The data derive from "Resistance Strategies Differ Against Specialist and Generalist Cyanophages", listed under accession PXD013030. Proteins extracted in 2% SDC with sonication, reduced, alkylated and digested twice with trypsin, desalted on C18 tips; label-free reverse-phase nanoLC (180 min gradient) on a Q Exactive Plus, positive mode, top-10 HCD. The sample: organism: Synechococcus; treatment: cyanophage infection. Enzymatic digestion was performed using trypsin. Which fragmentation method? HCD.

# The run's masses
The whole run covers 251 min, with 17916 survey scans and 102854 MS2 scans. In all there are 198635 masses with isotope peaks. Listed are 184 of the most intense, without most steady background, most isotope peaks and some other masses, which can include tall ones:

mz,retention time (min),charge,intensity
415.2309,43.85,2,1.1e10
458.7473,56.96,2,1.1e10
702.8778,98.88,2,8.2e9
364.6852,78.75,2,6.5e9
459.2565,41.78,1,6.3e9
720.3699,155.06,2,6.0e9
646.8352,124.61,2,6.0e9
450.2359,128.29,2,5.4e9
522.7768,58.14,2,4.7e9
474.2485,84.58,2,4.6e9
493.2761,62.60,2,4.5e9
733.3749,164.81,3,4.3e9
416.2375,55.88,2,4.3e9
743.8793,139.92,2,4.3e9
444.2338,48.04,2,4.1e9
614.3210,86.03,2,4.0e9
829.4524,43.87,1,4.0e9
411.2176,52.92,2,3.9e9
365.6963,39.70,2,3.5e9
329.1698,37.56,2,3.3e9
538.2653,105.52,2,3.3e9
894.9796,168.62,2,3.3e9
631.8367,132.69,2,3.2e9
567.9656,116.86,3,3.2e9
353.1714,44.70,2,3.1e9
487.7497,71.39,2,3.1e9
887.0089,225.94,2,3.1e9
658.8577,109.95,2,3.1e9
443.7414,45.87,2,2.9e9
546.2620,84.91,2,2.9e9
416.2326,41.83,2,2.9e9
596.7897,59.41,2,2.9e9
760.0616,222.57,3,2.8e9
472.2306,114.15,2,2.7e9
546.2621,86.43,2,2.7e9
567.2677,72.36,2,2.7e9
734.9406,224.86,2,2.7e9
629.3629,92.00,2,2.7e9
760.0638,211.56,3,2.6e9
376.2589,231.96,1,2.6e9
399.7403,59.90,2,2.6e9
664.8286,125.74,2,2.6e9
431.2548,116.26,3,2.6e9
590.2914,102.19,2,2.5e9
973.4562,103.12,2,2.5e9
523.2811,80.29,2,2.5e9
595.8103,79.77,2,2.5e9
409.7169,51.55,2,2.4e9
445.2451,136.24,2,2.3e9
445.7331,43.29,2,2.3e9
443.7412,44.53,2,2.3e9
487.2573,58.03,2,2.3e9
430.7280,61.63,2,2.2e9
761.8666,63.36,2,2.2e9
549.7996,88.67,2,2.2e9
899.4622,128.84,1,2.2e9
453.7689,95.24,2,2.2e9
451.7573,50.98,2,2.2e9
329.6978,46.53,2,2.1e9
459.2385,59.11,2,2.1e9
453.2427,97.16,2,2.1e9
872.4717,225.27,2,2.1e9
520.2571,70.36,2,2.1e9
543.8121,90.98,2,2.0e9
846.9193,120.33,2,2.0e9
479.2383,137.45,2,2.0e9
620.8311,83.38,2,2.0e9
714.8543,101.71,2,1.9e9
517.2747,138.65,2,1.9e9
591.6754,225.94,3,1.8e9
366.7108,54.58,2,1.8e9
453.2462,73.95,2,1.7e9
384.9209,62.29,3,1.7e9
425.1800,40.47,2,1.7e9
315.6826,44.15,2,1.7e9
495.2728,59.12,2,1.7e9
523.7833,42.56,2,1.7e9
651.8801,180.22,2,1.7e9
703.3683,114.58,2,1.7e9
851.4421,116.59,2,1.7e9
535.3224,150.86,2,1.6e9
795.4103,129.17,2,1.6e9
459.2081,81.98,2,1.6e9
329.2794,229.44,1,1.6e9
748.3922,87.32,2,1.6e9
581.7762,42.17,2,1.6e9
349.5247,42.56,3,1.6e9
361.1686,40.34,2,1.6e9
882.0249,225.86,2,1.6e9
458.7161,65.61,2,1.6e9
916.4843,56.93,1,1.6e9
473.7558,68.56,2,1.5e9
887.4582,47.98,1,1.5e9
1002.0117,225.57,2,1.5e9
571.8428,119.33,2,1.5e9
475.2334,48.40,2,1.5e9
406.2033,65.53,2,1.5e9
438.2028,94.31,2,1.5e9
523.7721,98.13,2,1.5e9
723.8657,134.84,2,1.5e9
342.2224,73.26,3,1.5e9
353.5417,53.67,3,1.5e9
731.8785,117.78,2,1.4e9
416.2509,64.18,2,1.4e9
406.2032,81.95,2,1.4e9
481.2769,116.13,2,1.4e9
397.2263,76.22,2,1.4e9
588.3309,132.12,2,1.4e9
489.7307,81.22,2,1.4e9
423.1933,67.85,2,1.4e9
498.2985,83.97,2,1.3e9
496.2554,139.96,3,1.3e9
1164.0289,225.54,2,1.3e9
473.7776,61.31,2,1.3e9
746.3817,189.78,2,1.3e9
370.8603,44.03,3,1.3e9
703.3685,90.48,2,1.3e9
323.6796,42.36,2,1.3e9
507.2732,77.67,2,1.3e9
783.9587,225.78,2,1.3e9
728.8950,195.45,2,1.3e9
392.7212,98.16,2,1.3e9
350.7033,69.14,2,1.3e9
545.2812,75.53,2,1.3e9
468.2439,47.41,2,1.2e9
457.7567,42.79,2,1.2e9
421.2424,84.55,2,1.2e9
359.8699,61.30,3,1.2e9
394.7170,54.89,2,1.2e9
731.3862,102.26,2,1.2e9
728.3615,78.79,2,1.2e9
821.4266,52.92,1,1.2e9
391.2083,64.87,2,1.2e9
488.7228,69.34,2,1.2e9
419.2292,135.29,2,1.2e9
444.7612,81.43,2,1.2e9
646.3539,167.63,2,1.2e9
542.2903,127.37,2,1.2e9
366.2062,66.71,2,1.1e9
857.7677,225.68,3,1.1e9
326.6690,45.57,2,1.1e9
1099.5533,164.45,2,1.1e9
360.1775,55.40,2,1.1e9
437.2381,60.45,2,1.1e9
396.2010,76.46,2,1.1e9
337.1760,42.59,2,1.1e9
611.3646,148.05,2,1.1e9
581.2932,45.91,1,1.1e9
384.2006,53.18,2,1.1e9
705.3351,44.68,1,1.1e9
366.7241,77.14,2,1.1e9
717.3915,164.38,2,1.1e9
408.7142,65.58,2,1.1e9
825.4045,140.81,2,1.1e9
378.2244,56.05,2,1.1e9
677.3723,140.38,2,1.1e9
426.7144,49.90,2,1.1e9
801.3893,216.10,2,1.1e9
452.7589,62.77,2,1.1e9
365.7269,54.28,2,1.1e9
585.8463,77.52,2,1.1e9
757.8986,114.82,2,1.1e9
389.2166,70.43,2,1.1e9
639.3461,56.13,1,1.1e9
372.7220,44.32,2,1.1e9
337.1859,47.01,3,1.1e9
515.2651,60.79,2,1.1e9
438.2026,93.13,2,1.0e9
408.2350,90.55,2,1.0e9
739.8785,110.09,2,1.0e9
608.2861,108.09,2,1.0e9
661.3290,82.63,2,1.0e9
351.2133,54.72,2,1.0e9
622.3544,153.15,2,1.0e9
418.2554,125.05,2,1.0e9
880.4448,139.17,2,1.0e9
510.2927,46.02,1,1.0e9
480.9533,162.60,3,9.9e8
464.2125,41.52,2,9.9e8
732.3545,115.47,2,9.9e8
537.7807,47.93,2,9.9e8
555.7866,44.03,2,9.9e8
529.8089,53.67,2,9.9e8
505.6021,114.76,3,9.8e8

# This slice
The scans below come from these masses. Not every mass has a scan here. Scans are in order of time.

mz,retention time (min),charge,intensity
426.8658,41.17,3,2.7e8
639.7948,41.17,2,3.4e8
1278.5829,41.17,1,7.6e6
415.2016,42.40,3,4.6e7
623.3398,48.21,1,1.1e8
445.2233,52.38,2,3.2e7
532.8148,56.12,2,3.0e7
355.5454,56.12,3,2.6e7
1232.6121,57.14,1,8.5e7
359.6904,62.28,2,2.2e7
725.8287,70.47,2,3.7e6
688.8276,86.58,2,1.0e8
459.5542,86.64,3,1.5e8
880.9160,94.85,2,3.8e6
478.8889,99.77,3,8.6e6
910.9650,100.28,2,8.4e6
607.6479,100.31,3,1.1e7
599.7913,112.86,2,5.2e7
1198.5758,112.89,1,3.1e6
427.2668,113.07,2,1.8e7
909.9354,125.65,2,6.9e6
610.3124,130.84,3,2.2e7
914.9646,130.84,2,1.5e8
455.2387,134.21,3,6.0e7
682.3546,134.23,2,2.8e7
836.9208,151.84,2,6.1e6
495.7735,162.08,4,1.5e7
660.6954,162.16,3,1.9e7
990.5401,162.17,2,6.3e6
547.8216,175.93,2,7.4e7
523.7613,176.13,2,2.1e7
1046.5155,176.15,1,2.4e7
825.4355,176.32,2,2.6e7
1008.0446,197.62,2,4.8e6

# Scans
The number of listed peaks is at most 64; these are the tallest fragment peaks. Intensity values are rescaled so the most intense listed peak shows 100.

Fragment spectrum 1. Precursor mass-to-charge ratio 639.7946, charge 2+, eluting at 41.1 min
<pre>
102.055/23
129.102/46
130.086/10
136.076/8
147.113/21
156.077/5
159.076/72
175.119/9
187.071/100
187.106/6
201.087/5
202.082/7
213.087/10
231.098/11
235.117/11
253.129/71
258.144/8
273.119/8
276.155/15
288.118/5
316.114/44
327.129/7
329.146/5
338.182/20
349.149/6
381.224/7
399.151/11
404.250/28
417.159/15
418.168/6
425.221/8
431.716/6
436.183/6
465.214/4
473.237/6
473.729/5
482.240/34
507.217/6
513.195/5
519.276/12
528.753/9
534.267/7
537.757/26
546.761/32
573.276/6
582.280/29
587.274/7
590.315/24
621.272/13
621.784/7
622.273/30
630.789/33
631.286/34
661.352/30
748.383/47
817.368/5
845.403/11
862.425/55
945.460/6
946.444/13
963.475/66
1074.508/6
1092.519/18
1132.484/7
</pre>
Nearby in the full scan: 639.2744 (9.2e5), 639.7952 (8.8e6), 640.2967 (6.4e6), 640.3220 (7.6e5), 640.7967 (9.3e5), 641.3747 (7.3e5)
ID: DAETNASADKEK (prob. 0.95)
Matched peaks: imm. E (102.055), y1-H2O (129.102), y1-NH3 (130.086), y1 (147.113), a2 (159.076), b2 (187.071), internal AE (201.087), internal ET-H2O (213.087), internal ET (231.098), y2-H2O (258.144), internal NAS (273.119), y2 (276.155), a3 (288.118), b3 (316.114), b4-H2O (399.151), y3 (404.250), b4 (417.159), y8^2+ (431.716), y9-H2O^2+ (473.237), y9-NH3^2+ (473.729), y9^2+ (482.240), b5-H2O (513.195), y4 (519.276), y10-H2O^2+ (537.757), y10^2+ (546.761), y11-H2O^2+ (573.276), y11^2+ (582.280), y5 (590.315), precursor-H2O^2+ (630.789), precursor-NH3^2+ (631.286), y7 (748.383), y8-NH3 (845.403), y8 (862.425), y9-H2O (945.460), y9-NH3 (946.444), y9 (963.475), y10-H2O (1074.508), y10 (1092.519), b11 (1132.484)

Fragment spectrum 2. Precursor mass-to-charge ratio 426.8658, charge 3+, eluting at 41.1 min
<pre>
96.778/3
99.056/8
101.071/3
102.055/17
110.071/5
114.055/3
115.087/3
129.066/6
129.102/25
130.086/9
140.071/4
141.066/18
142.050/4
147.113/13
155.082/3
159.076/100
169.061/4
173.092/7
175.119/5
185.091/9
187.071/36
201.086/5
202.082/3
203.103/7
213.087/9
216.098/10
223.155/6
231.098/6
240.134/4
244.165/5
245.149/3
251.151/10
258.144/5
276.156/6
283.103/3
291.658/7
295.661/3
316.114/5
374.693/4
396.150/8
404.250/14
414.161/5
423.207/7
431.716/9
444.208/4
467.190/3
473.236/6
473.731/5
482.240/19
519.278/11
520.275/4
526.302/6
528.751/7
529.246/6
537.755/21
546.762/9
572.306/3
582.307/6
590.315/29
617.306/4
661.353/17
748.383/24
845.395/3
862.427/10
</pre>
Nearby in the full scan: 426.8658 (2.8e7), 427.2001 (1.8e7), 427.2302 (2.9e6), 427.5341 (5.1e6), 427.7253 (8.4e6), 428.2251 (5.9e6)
The same neutral mass as scan 1, at another charge and at about the same time. Recurring here: scan 1's y3, y4, y5, y7, y8, y8^2+, y9^2+ and y10^2+.
ID: DAETNASADKEK (prob. 0.95)
Matched peaks: imm. E (102.055), y1-H2O (129.102), y1-NH3 (130.086), y1 (147.113), a2 (159.076), b2-H2O (169.061), internal AE-CO (173.092), b2 (187.071), internal AE (201.086), internal ET-CO (203.103), internal ET-H2O (213.087), internal TN (216.098), internal ET (231.098), y2-H2O (258.144), y2 (276.156), y5^2+ (295.661), b3 (316.114), y7^2+ (374.693), y3 (404.250), y8-NH3^2+ (423.207), y8^2+ (431.716), internal ADKE (444.208), y9-H2O^2+ (473.236), y9-NH3^2+ (473.731), y9^2+ (482.240), y4 (519.278), y10-H2O^2+ (537.755), y10^2+ (546.762), y5-H2O (572.306), y5 (590.315), y7 (748.383), y8-NH3 (845.395), y8 (862.427)

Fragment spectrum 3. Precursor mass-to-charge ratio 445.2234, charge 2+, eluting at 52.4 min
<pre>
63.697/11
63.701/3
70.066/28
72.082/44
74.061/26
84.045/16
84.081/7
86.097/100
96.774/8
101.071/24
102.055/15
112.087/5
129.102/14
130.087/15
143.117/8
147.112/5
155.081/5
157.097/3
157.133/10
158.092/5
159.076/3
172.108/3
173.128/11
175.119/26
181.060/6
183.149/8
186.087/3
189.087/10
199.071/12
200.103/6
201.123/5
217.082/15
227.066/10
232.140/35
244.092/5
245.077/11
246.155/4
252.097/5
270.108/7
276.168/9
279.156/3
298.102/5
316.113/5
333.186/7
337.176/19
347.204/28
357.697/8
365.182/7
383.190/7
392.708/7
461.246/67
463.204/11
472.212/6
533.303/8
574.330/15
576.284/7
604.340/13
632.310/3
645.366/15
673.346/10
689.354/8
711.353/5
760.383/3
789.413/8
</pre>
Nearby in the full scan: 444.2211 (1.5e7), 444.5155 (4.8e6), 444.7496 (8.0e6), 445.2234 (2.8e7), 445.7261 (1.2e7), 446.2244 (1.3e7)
ID: EDALNATR (prob. 0.99)
Matched peaks: imm. T (74.061), imm. E-H2O (84.045), imm. L/I (86.097), a1 (102.055), imm. R-NH3 (112.087), y1-NH3 (158.092), y1 (175.119), internal NA (186.087), a2 (217.082), b2-H2O (227.066), b2 (245.077), y2 (276.168), y5-NH3^2+ (279.156), b3-H2O (298.102), b3 (316.113), y3 (347.204), y4 (461.246), y5 (574.330), y6 (645.366)

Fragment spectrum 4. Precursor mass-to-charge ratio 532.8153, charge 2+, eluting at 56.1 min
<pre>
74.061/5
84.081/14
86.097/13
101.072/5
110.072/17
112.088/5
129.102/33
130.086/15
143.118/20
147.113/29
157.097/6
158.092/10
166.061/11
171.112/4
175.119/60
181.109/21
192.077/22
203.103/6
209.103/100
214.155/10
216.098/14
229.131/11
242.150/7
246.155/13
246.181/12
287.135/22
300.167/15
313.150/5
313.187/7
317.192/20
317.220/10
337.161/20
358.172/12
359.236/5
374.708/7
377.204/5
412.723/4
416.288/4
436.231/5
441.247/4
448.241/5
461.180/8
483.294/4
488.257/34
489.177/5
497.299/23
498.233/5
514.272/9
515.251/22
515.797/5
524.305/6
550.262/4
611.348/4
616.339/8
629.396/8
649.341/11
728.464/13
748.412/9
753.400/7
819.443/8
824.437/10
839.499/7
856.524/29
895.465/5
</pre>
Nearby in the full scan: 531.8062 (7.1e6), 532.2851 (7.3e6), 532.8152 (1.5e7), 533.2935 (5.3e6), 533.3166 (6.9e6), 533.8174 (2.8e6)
ID: AHQVNVVAVK (prob. 0.99)
Matched peaks: imm. K-NH3 (84.081), imm. Q (101.072), imm. H (110.072), y1-H2O (129.102), y1-NH3 (130.086), internal VA-CO (143.118), y1 (147.113), internal VA (171.112), a2 (181.109), b2 (209.103), y2 (246.181), internal VNV (313.187), y3 (317.220), b3 (337.161), b7^2+ (374.708), y4 (416.288), b4 (436.231), internal QVNV (441.247), y9^2+ (497.299), precursor-NH3^2+ (524.305), y6 (629.396), b6 (649.341), y7 (728.464), b7 (748.412), b8 (819.443), y8-NH3 (839.499), y8 (856.524)

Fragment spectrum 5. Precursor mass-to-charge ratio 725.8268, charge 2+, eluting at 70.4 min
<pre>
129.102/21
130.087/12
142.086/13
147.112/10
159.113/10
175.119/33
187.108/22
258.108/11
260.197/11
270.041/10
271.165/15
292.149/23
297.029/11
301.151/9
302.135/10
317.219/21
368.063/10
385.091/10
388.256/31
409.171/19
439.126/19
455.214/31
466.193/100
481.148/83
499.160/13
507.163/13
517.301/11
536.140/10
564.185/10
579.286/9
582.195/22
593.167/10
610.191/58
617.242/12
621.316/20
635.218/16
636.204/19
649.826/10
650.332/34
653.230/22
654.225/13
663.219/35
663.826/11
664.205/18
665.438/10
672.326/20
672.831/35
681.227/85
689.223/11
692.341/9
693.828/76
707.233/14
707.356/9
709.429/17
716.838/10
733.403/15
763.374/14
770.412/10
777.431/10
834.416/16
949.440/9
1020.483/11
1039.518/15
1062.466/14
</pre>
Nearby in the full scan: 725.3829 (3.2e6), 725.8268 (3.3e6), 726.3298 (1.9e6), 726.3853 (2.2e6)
ID: K(+58.01)DEADAAAVEAM(+15.99)R (prob. 0.40); alternatively other (prob. 0.60)
Matched peaks: a1 (159.113), y1 (175.119), b2 (302.135), b5 (617.242), y6 (692.341), precursor-CH4SO^2+ (693.828), y7 (763.374), y8-CH4SO (770.412), y8 (834.416), y9 (949.440), y10 (1020.483)

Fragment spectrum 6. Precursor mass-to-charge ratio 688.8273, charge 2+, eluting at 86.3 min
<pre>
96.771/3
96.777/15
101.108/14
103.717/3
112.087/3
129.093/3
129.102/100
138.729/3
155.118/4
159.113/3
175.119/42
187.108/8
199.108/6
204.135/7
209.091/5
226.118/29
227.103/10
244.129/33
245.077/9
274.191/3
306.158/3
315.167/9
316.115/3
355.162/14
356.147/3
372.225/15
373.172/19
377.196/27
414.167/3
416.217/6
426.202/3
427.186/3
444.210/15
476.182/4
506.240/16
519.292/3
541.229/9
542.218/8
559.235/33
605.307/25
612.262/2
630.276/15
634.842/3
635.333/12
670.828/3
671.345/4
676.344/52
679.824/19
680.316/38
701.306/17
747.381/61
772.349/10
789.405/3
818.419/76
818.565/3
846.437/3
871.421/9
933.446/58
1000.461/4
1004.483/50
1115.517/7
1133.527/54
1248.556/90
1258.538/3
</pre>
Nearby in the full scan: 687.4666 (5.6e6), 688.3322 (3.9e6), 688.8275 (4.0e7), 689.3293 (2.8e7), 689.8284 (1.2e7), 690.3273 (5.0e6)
ID: KDEADAAAVEAMR (prob. 0.99)
Matched peaks: a1 (101.108), imm. R-NH3 (112.087), y1 (175.119), b2-H2O (226.118), b2-NH3 (227.103), b2 (244.129), internal DE (245.077), y2 (306.158), internal DEA (316.115), b3-H2O (355.162), b3-NH3 (356.147), b3 (373.172), y3 (377.196), a4 (416.217), b4-H2O (426.202), b4-NH3 (427.186), b4 (444.210), y4 (506.240), b5-H2O (541.229), b5 (559.235), y5 (605.307), b6-H2O (612.262), b6 (630.276), y6 (676.344), precursor-H2O^2+ (679.824), precursor-NH3^2+ (680.316), b7 (701.306), y7 (747.381), b8 (772.349), y8 (818.419), b9 (871.421), y9 (933.446), b10 (1000.461), y10 (1004.483), y11-H2O (1115.517), y11 (1133.527), y12 (1248.556)

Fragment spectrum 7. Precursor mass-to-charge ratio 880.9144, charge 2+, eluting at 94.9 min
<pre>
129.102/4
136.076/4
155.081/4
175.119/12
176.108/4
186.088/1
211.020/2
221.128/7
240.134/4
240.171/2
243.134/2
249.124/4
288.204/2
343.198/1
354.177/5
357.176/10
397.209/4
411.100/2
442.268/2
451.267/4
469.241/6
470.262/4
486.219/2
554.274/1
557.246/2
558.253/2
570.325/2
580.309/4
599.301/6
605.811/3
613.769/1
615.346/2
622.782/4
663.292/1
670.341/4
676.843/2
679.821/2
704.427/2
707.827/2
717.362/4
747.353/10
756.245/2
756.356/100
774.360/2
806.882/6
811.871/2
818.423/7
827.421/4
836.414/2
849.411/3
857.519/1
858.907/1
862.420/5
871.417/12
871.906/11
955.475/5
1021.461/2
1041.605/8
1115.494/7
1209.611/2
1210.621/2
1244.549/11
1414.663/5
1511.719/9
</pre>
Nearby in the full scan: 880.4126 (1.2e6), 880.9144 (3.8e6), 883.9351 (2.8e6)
ID: FTPGIEC(+57.02)HTHEYIR via the M+1 peak (prob. 0.99)
Matched peaks: imm. Y (136.076), internal PG (155.081), y1 (175.119), a2 (221.128), internal IE (243.134), b2 (249.124), y2 (288.204), internal PGIE (397.209), y3 (451.267), y7-H2O^2+ (469.241), y8^2+ (558.253), y4 (580.309), y9-H2O^2+ (613.769), y9^2+ (622.782), y11^2+ (707.827), y5 (717.362), y12-H2O^2+ (747.353), y12^2+ (756.356), y13^2+ (806.882), y6 (818.423), precursor-H2O^2+ (871.417), precursor-NH3^2+ (871.906), y7 (955.475), y8 (1115.494), y9 (1244.549), y11 (1414.663), y12 (1511.719)

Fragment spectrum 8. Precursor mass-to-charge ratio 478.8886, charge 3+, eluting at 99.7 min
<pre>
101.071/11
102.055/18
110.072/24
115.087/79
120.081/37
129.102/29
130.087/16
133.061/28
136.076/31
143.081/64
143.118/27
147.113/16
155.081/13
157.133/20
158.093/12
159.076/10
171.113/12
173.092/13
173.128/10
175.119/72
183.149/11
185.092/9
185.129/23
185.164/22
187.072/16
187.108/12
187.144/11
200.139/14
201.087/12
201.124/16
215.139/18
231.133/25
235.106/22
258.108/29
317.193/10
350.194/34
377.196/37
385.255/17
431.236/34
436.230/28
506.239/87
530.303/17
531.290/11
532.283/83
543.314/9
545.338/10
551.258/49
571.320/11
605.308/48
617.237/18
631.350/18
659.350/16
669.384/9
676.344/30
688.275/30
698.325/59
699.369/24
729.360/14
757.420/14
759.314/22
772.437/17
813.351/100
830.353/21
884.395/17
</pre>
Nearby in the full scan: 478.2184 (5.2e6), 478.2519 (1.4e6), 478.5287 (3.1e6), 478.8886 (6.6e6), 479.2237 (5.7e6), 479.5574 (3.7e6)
Relative to scan 6, the neutral mass is about 58.00 Da heavier. Recurring here: that scan's y1, y3, y4, y5 and y6. Moved by the same mass: that scan's b5 to 617.237, b6 to 688.275, b7 to 759.314, b8 to 830.353.
ID: K(+58.01)DEADAAAVEAMR (prob. 0.70); alternatively other (prob. 0.30)
Matched peaks: imm. E (102.055), y1-NH3 (158.093), y1 (175.119), internal ADA (258.108), y3 (377.196), y4 (506.239), y5 (605.308), b5 (617.237), y6 (676.344), b6 (688.275), b7 (759.314), b8 (830.353)

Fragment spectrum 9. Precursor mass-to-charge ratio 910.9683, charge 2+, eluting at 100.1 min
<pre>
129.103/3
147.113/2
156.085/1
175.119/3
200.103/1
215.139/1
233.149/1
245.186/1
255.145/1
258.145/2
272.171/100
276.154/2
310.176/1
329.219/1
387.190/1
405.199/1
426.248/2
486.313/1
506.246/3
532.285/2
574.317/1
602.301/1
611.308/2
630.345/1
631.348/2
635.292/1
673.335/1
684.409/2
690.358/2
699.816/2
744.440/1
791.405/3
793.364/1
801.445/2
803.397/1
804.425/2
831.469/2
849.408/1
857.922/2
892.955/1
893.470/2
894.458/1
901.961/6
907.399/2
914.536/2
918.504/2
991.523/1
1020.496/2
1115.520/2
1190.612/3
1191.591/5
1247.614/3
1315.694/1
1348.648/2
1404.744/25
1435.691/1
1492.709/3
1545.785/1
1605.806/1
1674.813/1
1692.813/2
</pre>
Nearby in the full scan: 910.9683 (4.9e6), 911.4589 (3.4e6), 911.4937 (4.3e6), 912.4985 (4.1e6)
ID: KSIGSTGGLLNSAETEEK (prob. 0.99)
Matched peaks: y1-H2O (129.103), y1 (147.113), y2-H2O (258.145), y2 (276.154), b3 (329.219), y3-H2O (387.190), y3 (405.199), y4 (506.246), b6 (574.317), b7 (631.348), y5 (635.292), y7 (793.364), b9 (801.445), y16^2+ (803.397), precursor-H2O^2+ (901.961), y8 (907.399), b10 (914.536), y9 (1020.496), y11 (1190.612), y12 (1247.614), b14 (1315.694), y13 (1348.648), y14 (1435.691), y15 (1492.709), b16 (1545.785), y16 (1605.806), b17 (1674.813), y17 (1692.813)

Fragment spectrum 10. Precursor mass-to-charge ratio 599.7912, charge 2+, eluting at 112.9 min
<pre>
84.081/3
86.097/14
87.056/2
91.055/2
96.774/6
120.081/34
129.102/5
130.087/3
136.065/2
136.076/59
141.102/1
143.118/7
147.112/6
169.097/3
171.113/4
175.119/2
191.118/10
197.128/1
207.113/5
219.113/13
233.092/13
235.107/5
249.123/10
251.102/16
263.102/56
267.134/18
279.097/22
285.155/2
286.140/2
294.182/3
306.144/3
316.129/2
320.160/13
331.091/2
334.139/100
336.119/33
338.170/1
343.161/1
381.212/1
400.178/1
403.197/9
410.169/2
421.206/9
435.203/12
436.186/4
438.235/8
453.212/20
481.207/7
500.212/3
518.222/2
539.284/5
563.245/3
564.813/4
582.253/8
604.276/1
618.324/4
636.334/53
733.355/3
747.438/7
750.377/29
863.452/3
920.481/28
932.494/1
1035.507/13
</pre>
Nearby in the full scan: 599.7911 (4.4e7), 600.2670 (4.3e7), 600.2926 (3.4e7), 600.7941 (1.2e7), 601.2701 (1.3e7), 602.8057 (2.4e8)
ID: YDGLNPTGSFK (prob. 0.99)
Matched peaks: imm. K-NH3 (84.081), imm. L/I (86.097), imm. N (87.056), imm. F (120.081), y1-H2O (129.102), y1-NH3 (130.087), imm. Y (136.076), internal GL-CO (143.118), y1 (147.112), internal GL (171.113), internal SF-CO (207.113), internal SF (235.107), a2 (251.102), b2 (279.097), internal GLN (285.155), internal DGL (286.140), y2 (294.182), b3 (336.119), internal PTGS (343.161), y3 (381.212), y4-NH3 (421.206), y4 (438.235), y5 (539.284), b5 (563.245), y6-H2O (618.324), y6 (636.334), y7-NH3 (733.355), y7 (750.377), y8 (863.452), y9 (920.481), y10 (1035.507)

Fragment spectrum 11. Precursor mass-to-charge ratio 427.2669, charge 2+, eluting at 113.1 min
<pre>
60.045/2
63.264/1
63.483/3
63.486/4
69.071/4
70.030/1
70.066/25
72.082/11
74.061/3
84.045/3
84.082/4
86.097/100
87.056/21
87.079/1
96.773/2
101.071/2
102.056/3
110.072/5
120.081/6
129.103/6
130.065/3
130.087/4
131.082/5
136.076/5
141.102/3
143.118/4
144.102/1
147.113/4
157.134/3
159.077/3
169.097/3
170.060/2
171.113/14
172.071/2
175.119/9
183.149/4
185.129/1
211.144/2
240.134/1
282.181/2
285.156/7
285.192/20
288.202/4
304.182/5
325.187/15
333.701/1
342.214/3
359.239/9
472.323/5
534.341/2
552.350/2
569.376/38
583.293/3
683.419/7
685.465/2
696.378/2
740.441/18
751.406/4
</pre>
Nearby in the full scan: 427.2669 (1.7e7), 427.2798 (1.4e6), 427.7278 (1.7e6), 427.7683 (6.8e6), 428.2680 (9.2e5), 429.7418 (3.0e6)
ID: IGNPLALR (prob. 0.99)
Matched peaks: imm. P (70.066), imm. L/I (86.097), imm. N (87.056), a2 (143.118), internal LA-CO (157.134), b2 (171.113), internal GN (172.071), y1 (175.119), internal PL-CO (183.149), internal LA (185.129), internal PL (211.144), internal PLA (282.181), b3 (285.156), y5^2+ (285.192), y2 (288.202), internal NPL (325.187), y6-NH3^2+ (333.701), y6^2+ (342.214), y3 (359.239), y4 (472.323), y5-NH3 (552.350), y5 (569.376), y6 (683.419), y7 (740.441)

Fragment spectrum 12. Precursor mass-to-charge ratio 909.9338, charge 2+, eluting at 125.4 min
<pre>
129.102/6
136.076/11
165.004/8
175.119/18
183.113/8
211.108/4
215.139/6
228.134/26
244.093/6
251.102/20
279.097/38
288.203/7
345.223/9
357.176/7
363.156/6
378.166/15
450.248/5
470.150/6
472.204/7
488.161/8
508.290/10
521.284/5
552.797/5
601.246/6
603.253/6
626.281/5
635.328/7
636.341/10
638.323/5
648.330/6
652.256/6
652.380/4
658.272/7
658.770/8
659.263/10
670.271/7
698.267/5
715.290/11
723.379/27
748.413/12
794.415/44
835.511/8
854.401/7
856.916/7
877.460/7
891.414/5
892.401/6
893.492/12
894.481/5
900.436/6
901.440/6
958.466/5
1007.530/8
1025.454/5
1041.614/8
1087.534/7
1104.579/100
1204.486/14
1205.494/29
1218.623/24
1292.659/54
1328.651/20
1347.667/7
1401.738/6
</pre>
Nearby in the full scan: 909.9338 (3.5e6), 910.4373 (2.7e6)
ID: LNT(+27.99)DENPNVASQYGIR (prob. 0.90)
Matched peaks: imm. Y (136.076), y1 (175.119), b2-NH3 (211.108), b2 (228.134), internal NT(+27.99) (244.093), y2 (288.203), y3 (345.223), b3 (357.176), b4 (472.204), internal NT(+27.99)DE (488.161), y4 (508.290), y10^2+ (552.797), b5 (601.246), y5 (636.341), b6-NH3 (698.267), b6 (715.290), y6 (723.379), y7 (794.415), y8 (893.492), y9 (1007.530), b9 (1025.454), y10 (1104.579), y11 (1218.623), y12 (1347.667)

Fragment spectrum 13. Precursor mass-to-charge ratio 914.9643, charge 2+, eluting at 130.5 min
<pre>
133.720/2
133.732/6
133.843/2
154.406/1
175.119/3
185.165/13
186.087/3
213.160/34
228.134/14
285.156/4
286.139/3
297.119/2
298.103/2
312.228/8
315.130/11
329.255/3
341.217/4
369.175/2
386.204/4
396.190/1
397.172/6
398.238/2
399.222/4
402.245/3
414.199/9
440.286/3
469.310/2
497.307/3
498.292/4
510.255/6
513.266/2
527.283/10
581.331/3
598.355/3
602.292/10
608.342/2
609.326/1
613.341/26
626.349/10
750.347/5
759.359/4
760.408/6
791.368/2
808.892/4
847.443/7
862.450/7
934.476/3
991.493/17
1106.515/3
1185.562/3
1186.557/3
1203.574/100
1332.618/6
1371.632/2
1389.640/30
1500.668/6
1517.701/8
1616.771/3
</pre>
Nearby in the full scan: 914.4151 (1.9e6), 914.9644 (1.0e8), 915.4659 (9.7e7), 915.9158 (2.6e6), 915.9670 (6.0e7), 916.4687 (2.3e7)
ID: VLVQGEPDGSSFPNGGIR (prob. 0.99)
Matched peaks: y1 (175.119), a2 (185.165), internal QG (186.087), b2 (213.160), internal VQ (228.134), internal VQG (285.156), internal QGE-H2O (297.119), b3 (312.228), internal QGE (315.130), internal LVQ (341.217), internal LVQG (398.238), y4 (402.245), internal VQGE (414.199), b4 (440.286), a5 (469.310), b5 (497.307), a6 (598.355), y12^2+ (602.292), b6-H2O (608.342), b6-NH3 (609.326), y6 (613.341), b6 (626.349), y15-H2O^2+ (750.347), y15^2+ (759.359), y7 (760.408), y16^2+ (808.892), y8 (847.443), y9 (934.476), y10 (991.493), y11 (1106.515), y12-H2O (1185.562), y12-NH3 (1186.557), y12 (1203.574), y13 (1332.618), y14-H2O (1371.632), y14 (1389.640), y15-NH3 (1500.668), y15 (1517.701), y16 (1616.771)

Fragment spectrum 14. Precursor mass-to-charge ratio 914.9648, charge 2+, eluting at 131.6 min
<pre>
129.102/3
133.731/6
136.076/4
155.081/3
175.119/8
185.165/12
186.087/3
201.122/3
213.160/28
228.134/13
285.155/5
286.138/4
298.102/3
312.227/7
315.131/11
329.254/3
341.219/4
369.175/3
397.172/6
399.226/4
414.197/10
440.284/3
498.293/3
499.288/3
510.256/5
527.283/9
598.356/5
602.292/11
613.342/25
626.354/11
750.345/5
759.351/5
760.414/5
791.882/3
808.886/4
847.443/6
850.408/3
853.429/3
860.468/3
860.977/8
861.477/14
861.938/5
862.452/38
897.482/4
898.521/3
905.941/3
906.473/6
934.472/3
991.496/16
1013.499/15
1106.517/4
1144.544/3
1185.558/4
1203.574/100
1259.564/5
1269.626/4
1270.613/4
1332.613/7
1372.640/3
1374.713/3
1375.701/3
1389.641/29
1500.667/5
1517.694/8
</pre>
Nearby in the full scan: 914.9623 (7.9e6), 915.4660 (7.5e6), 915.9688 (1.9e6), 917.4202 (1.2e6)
Same precursor as scan 13. Shared peaks include scan 13's y11, y12, y12^2+, y13, y14, y15, y15^2+ and y16^2+.
ID: VLVQGEPDGSSFPNGGIR (prob. 0.99)
Matched peaks: y1 (175.119), a2 (185.165), internal QG (186.087), b2 (213.160), internal VQ (228.134), internal VQG (285.155), b3 (312.227), internal QGE (315.131), internal LVQ (341.219), internal VQGE (414.197), b4 (440.284), a6 (598.356), y12^2+ (602.292), y6 (613.342), b6 (626.354), y15-H2O^2+ (750.345), y15^2+ (759.351), y7 (760.414), y16^2+ (808.886), y8 (847.443), y9 (934.472), y10 (991.496), y11 (1106.517), y12-H2O (1185.558), y12 (1203.574), y13 (1332.613), y14 (1389.641), y15-NH3 (1500.667), y15 (1517.694)

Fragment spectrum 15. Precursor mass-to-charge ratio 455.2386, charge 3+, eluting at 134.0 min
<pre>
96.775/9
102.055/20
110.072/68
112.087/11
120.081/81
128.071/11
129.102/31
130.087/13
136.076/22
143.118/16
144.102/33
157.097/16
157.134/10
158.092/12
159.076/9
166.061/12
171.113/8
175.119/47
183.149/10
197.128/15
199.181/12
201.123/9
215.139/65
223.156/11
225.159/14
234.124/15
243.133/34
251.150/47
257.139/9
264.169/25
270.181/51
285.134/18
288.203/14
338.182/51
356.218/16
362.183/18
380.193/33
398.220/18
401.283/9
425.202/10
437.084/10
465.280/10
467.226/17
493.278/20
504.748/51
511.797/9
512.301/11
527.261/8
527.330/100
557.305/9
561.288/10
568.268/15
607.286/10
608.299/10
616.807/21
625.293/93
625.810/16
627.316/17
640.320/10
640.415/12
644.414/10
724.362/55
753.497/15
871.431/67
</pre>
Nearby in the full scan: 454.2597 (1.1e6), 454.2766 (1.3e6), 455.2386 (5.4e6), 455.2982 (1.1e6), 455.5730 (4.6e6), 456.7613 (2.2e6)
ID: LELHFIGSEYR (prob. 0.99)
Matched peaks: imm. E (102.055), imm. H (110.072), imm. R-NH3 (112.087), imm. F (120.081), imm. Y (136.076), internal IG-CO (143.118), y1-NH3 (158.092), internal IG (171.113), y1 (175.119), a2 (215.139), internal LH-CO (223.156), b2 (243.133), internal LH (251.150), internal HF-CO (257.139), internal HF (285.134), y2 (338.182), b3 (356.218), internal ELH-H2O (362.183), internal ELH (380.193), internal LHF (398.220), a4 (465.280), y3 (467.226), b4 (493.278), y8^2+ (504.748), internal ELHF (527.261), y9^2+ (561.288), y10-H2O^2+ (616.807), y10^2+ (625.810), y6 (724.362), y7 (871.431)

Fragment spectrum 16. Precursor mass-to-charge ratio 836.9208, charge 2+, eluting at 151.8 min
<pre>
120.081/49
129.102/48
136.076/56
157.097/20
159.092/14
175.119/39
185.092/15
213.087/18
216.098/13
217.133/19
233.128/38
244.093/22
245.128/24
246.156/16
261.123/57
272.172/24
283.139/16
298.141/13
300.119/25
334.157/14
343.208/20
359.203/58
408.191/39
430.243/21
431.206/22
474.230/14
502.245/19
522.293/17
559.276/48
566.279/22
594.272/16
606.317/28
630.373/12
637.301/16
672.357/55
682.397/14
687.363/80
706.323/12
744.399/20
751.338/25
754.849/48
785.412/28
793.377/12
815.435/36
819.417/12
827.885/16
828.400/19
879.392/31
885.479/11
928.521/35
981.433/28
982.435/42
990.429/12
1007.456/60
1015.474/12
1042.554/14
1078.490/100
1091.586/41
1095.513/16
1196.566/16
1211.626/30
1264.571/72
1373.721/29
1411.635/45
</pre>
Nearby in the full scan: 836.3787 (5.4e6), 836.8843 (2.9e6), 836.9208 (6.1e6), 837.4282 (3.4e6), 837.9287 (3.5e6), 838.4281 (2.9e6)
ID: SPDPGQYIANSLSPAR (prob. 0.99)
Matched peaks: imm. Y (136.076), a2 (157.097), y1 (175.119), b2 (185.092), y2 (246.156), internal PGQ (283.139), b3 (300.119), y3 (343.208), y4 (430.243), y13^2+ (687.363), y7 (744.399), y8 (815.435), precursor-NH3^2+ (828.400), y9 (928.521), y10 (1091.586), y13 (1373.721)

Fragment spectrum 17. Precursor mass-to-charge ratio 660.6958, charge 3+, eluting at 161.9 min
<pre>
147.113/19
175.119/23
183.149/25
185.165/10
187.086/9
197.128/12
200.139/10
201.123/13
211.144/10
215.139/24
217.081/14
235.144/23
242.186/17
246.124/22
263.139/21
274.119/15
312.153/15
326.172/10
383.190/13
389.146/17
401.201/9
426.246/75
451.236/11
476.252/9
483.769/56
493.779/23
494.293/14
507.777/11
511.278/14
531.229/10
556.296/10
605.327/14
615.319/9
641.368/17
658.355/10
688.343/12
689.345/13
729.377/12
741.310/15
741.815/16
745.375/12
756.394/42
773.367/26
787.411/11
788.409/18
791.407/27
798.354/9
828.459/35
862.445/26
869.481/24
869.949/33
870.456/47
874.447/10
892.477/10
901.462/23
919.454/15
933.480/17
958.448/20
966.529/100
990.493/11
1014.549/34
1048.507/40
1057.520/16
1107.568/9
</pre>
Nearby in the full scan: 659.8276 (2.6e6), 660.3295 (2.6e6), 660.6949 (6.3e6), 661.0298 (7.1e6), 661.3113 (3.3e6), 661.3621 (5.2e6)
ID: none found

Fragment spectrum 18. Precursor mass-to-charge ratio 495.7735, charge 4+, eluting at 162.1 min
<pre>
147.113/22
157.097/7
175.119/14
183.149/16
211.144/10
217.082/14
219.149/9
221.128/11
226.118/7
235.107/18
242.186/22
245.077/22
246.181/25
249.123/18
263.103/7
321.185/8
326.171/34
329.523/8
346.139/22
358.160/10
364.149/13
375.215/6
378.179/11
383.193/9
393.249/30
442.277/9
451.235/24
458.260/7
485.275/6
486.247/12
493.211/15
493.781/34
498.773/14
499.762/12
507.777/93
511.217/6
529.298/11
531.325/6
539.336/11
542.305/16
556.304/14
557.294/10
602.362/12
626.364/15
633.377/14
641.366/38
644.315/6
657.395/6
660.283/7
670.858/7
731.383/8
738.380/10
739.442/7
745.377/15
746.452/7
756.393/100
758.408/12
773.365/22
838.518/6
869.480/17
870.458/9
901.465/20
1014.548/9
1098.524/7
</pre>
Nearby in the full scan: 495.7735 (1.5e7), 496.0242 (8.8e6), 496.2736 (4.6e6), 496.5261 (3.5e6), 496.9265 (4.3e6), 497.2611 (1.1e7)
ID: no confident match

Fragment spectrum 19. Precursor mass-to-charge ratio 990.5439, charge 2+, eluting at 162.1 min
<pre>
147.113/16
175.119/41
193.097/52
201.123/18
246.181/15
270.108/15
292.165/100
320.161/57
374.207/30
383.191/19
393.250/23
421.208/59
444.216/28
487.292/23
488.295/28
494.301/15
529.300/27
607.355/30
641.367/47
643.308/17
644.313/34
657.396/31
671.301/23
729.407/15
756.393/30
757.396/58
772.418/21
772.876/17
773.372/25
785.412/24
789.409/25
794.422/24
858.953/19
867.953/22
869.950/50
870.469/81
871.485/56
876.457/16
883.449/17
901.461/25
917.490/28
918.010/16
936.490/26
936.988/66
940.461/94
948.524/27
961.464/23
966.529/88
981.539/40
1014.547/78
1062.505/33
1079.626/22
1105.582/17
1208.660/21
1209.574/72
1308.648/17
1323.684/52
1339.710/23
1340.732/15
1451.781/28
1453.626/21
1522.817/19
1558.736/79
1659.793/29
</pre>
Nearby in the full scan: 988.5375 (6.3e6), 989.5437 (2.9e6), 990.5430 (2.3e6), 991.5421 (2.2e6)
ID: no peptide assigned

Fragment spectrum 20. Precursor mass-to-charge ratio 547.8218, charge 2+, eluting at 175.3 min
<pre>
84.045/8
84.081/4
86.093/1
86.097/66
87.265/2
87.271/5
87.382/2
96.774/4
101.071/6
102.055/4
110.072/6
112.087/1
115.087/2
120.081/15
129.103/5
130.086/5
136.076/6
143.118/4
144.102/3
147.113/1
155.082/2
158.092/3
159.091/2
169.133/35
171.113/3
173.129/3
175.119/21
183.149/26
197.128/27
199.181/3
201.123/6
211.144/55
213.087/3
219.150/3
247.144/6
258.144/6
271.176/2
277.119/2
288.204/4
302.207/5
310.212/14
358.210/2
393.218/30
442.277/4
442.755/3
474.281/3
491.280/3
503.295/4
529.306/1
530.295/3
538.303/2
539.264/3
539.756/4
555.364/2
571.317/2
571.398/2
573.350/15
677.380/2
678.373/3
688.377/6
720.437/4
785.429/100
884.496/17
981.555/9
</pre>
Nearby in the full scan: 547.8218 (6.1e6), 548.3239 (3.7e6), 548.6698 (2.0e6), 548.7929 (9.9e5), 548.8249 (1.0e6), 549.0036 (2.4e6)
ID: LPVPDVWLR (prob. 0.99)
Matched peaks: imm. L/I (86.097), imm. R-NH3 (112.087), y1-NH3 (158.092), imm. W (159.091), internal PV-CO (169.133), y1 (175.119), a2 (183.149), internal PV (197.128), b2 (211.144), internal PD (213.087), y2-NH3 (271.176), y2 (288.204), b3 (310.212), y6^2+ (393.218), y7^2+ (442.755), y3 (474.281), y8^2+ (491.280), y4 (573.350), y5 (688.377), y6 (785.429), y7 (884.496), y8 (981.555)

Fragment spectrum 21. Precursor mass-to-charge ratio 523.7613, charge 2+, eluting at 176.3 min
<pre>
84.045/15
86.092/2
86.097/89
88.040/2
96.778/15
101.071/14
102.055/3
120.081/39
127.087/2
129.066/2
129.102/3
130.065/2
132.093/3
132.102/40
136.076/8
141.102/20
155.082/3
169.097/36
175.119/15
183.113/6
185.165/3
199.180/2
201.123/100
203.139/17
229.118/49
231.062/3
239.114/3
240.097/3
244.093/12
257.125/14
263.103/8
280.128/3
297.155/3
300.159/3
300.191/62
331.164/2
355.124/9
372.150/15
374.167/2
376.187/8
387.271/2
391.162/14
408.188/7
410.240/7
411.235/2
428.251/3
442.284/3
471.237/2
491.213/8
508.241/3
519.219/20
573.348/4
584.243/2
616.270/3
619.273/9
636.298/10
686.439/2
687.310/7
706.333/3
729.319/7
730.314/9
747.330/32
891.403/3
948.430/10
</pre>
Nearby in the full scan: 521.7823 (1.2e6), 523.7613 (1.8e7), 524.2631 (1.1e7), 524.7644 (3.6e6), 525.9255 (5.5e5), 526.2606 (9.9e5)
ID: DLFDQQPAL (prob. 0.99)
Matched peaks: imm. Q-NH3 (84.045), imm. L/I (86.097), a1 (88.040), imm. Q (101.071), imm. F (120.081), y1 (132.102), internal PA-CO (141.102), internal PA (169.097), a2 (201.123), y2 (203.139), b2 (229.118), internal DQ (244.093), internal QQ (257.125), internal FD (263.103), internal QPA (297.155), y3 (300.191), internal DQQ (372.150), b3 (376.187), internal FDQ (391.162), y4-H2O (410.240), y4 (428.251), b4 (491.213), internal FDQQ (519.219), b5 (619.273), b6-H2O (729.319), b6 (747.330)

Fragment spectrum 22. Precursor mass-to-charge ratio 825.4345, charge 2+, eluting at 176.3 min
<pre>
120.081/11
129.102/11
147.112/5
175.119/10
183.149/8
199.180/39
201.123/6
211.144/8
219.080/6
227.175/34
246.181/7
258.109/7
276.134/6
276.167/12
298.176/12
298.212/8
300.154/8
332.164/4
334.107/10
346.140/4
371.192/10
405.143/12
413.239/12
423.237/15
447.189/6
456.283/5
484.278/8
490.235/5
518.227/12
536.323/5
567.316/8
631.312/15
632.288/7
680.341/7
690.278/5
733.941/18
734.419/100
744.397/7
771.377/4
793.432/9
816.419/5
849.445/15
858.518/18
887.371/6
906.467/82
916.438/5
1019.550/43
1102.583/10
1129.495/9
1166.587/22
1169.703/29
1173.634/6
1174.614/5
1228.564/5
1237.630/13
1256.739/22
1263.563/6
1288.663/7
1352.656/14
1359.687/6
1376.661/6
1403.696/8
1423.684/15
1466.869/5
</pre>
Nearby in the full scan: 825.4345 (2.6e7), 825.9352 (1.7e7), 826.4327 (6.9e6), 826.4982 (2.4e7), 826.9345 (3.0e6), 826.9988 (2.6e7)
ID: LLADAM(+15.99)LGDPTLFTR (prob. 0.99)
Matched peaks: imm. F (120.081), y1 (175.119), a2 (199.180), internal AM(+15.99) (219.080), b2 (227.175), internal ADA (258.109), y2 (276.167), b3 (298.212), internal LAD (300.154), internal AM(+15.99)L (332.164), internal DAM(+15.99) (334.107), internal LADA (371.192), internal ADAM(+15.99) (405.143), b4 (413.239), y3 (423.237), internal DAM(+15.99)L (447.189), a5 (456.283), b5 (484.278), y4 (536.323), b6-CH4SO (567.316), b6 (631.312), y6 (734.419), b7 (744.397), precursor-CH4SO^2+ (793.432), precursor-H2O^2+ (816.419), y7 (849.445), y8 (906.467), b9 (916.438), y9 (1019.550), y10-CH4SO (1102.583), y10 (1166.587), y11-CH4SO (1173.634), y11 (1237.630), y12 (1352.656), y13-CH4SO (1359.687), y13 (1423.684)

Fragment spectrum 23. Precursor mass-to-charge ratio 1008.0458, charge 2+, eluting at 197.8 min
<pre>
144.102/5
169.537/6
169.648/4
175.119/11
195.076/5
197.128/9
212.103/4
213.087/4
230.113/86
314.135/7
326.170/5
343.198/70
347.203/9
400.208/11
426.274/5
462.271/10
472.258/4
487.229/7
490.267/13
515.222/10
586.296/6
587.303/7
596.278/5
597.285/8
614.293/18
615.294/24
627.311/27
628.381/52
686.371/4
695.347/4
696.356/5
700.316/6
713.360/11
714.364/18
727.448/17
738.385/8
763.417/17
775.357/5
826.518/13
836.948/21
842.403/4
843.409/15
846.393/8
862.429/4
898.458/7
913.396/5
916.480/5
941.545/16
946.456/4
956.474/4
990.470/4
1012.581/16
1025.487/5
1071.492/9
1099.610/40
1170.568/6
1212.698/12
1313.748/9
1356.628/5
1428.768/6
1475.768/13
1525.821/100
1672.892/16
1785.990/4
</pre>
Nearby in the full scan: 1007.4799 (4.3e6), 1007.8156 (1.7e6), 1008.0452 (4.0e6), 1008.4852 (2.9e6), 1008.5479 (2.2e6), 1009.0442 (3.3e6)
ID: TQIFPDTLSADVVPALTAR (prob. 0.99)
Matched peaks: y1 (175.119), internal VP (197.128), b2-H2O (212.103), b2-NH3 (213.087), b2 (230.113), internal PDT (314.135), b3-NH3 (326.170), b3 (343.198), y3 (347.203), y9-H2O^2+ (462.271), b4-H2O (472.258), b4 (490.267), y6 (628.381), y7 (727.448), y15^2+ (763.417), y8 (826.518), y16^2+ (836.948), b8-H2O (898.458), b8 (916.480), y9 (941.545), y10 (1012.581), y11 (1099.610), y12 (1212.698), y13 (1313.748), y14 (1428.768), y15 (1525.821), y16 (1672.892), y17 (1785.990)

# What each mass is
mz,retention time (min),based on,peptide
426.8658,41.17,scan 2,DAETNASADKEK
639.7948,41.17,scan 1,DAETNASADKEK
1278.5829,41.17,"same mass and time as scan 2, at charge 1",DAETNASADKEK
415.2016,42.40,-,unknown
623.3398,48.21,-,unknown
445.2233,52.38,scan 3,EDALNATR
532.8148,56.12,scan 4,AHQVNVVAVK
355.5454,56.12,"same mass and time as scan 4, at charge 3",AHQVNVVAVK
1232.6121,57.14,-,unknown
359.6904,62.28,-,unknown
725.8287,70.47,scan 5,K(+58.01)DEADAAAVEAM(+15.99)R (only a guess)
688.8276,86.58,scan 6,KDEADAAAVEAMR
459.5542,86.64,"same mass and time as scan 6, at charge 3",KDEADAAAVEAMR
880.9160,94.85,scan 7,FTPGIEC(+57.02)HTHEYIR via the M+1 peak
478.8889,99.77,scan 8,K(+58.01)DEADAAAVEAMR (uncertain)
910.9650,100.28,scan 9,KSIGSTGGLLNSAETEEK
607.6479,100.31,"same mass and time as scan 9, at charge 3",KSIGSTGGLLNSAETEEK
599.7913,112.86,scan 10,YDGLNPTGSFK
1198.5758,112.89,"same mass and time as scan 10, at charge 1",YDGLNPTGSFK
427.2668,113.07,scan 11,IGNPLALR
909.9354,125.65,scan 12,LNT(+27.99)DENPNVASQYGIR
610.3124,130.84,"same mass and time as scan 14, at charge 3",VLVQGEPDGSSFPNGGIR
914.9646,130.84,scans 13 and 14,VLVQGEPDGSSFPNGGIR
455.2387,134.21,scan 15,LELHFIGSEYR
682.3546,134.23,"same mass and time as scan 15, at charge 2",LELHFIGSEYR
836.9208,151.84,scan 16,SPDPGQYIANSLSPAR
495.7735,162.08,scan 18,unknown
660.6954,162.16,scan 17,unknown
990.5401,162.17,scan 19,unknown
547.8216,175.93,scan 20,LPVPDVWLR
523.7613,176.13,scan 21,DLFDQQPAL
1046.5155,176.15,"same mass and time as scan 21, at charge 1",DLFDQQPAL
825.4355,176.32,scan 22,LLADAM(+15.99)LGDPTLFTR
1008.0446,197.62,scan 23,TQIFPDTLSADVVPALTAR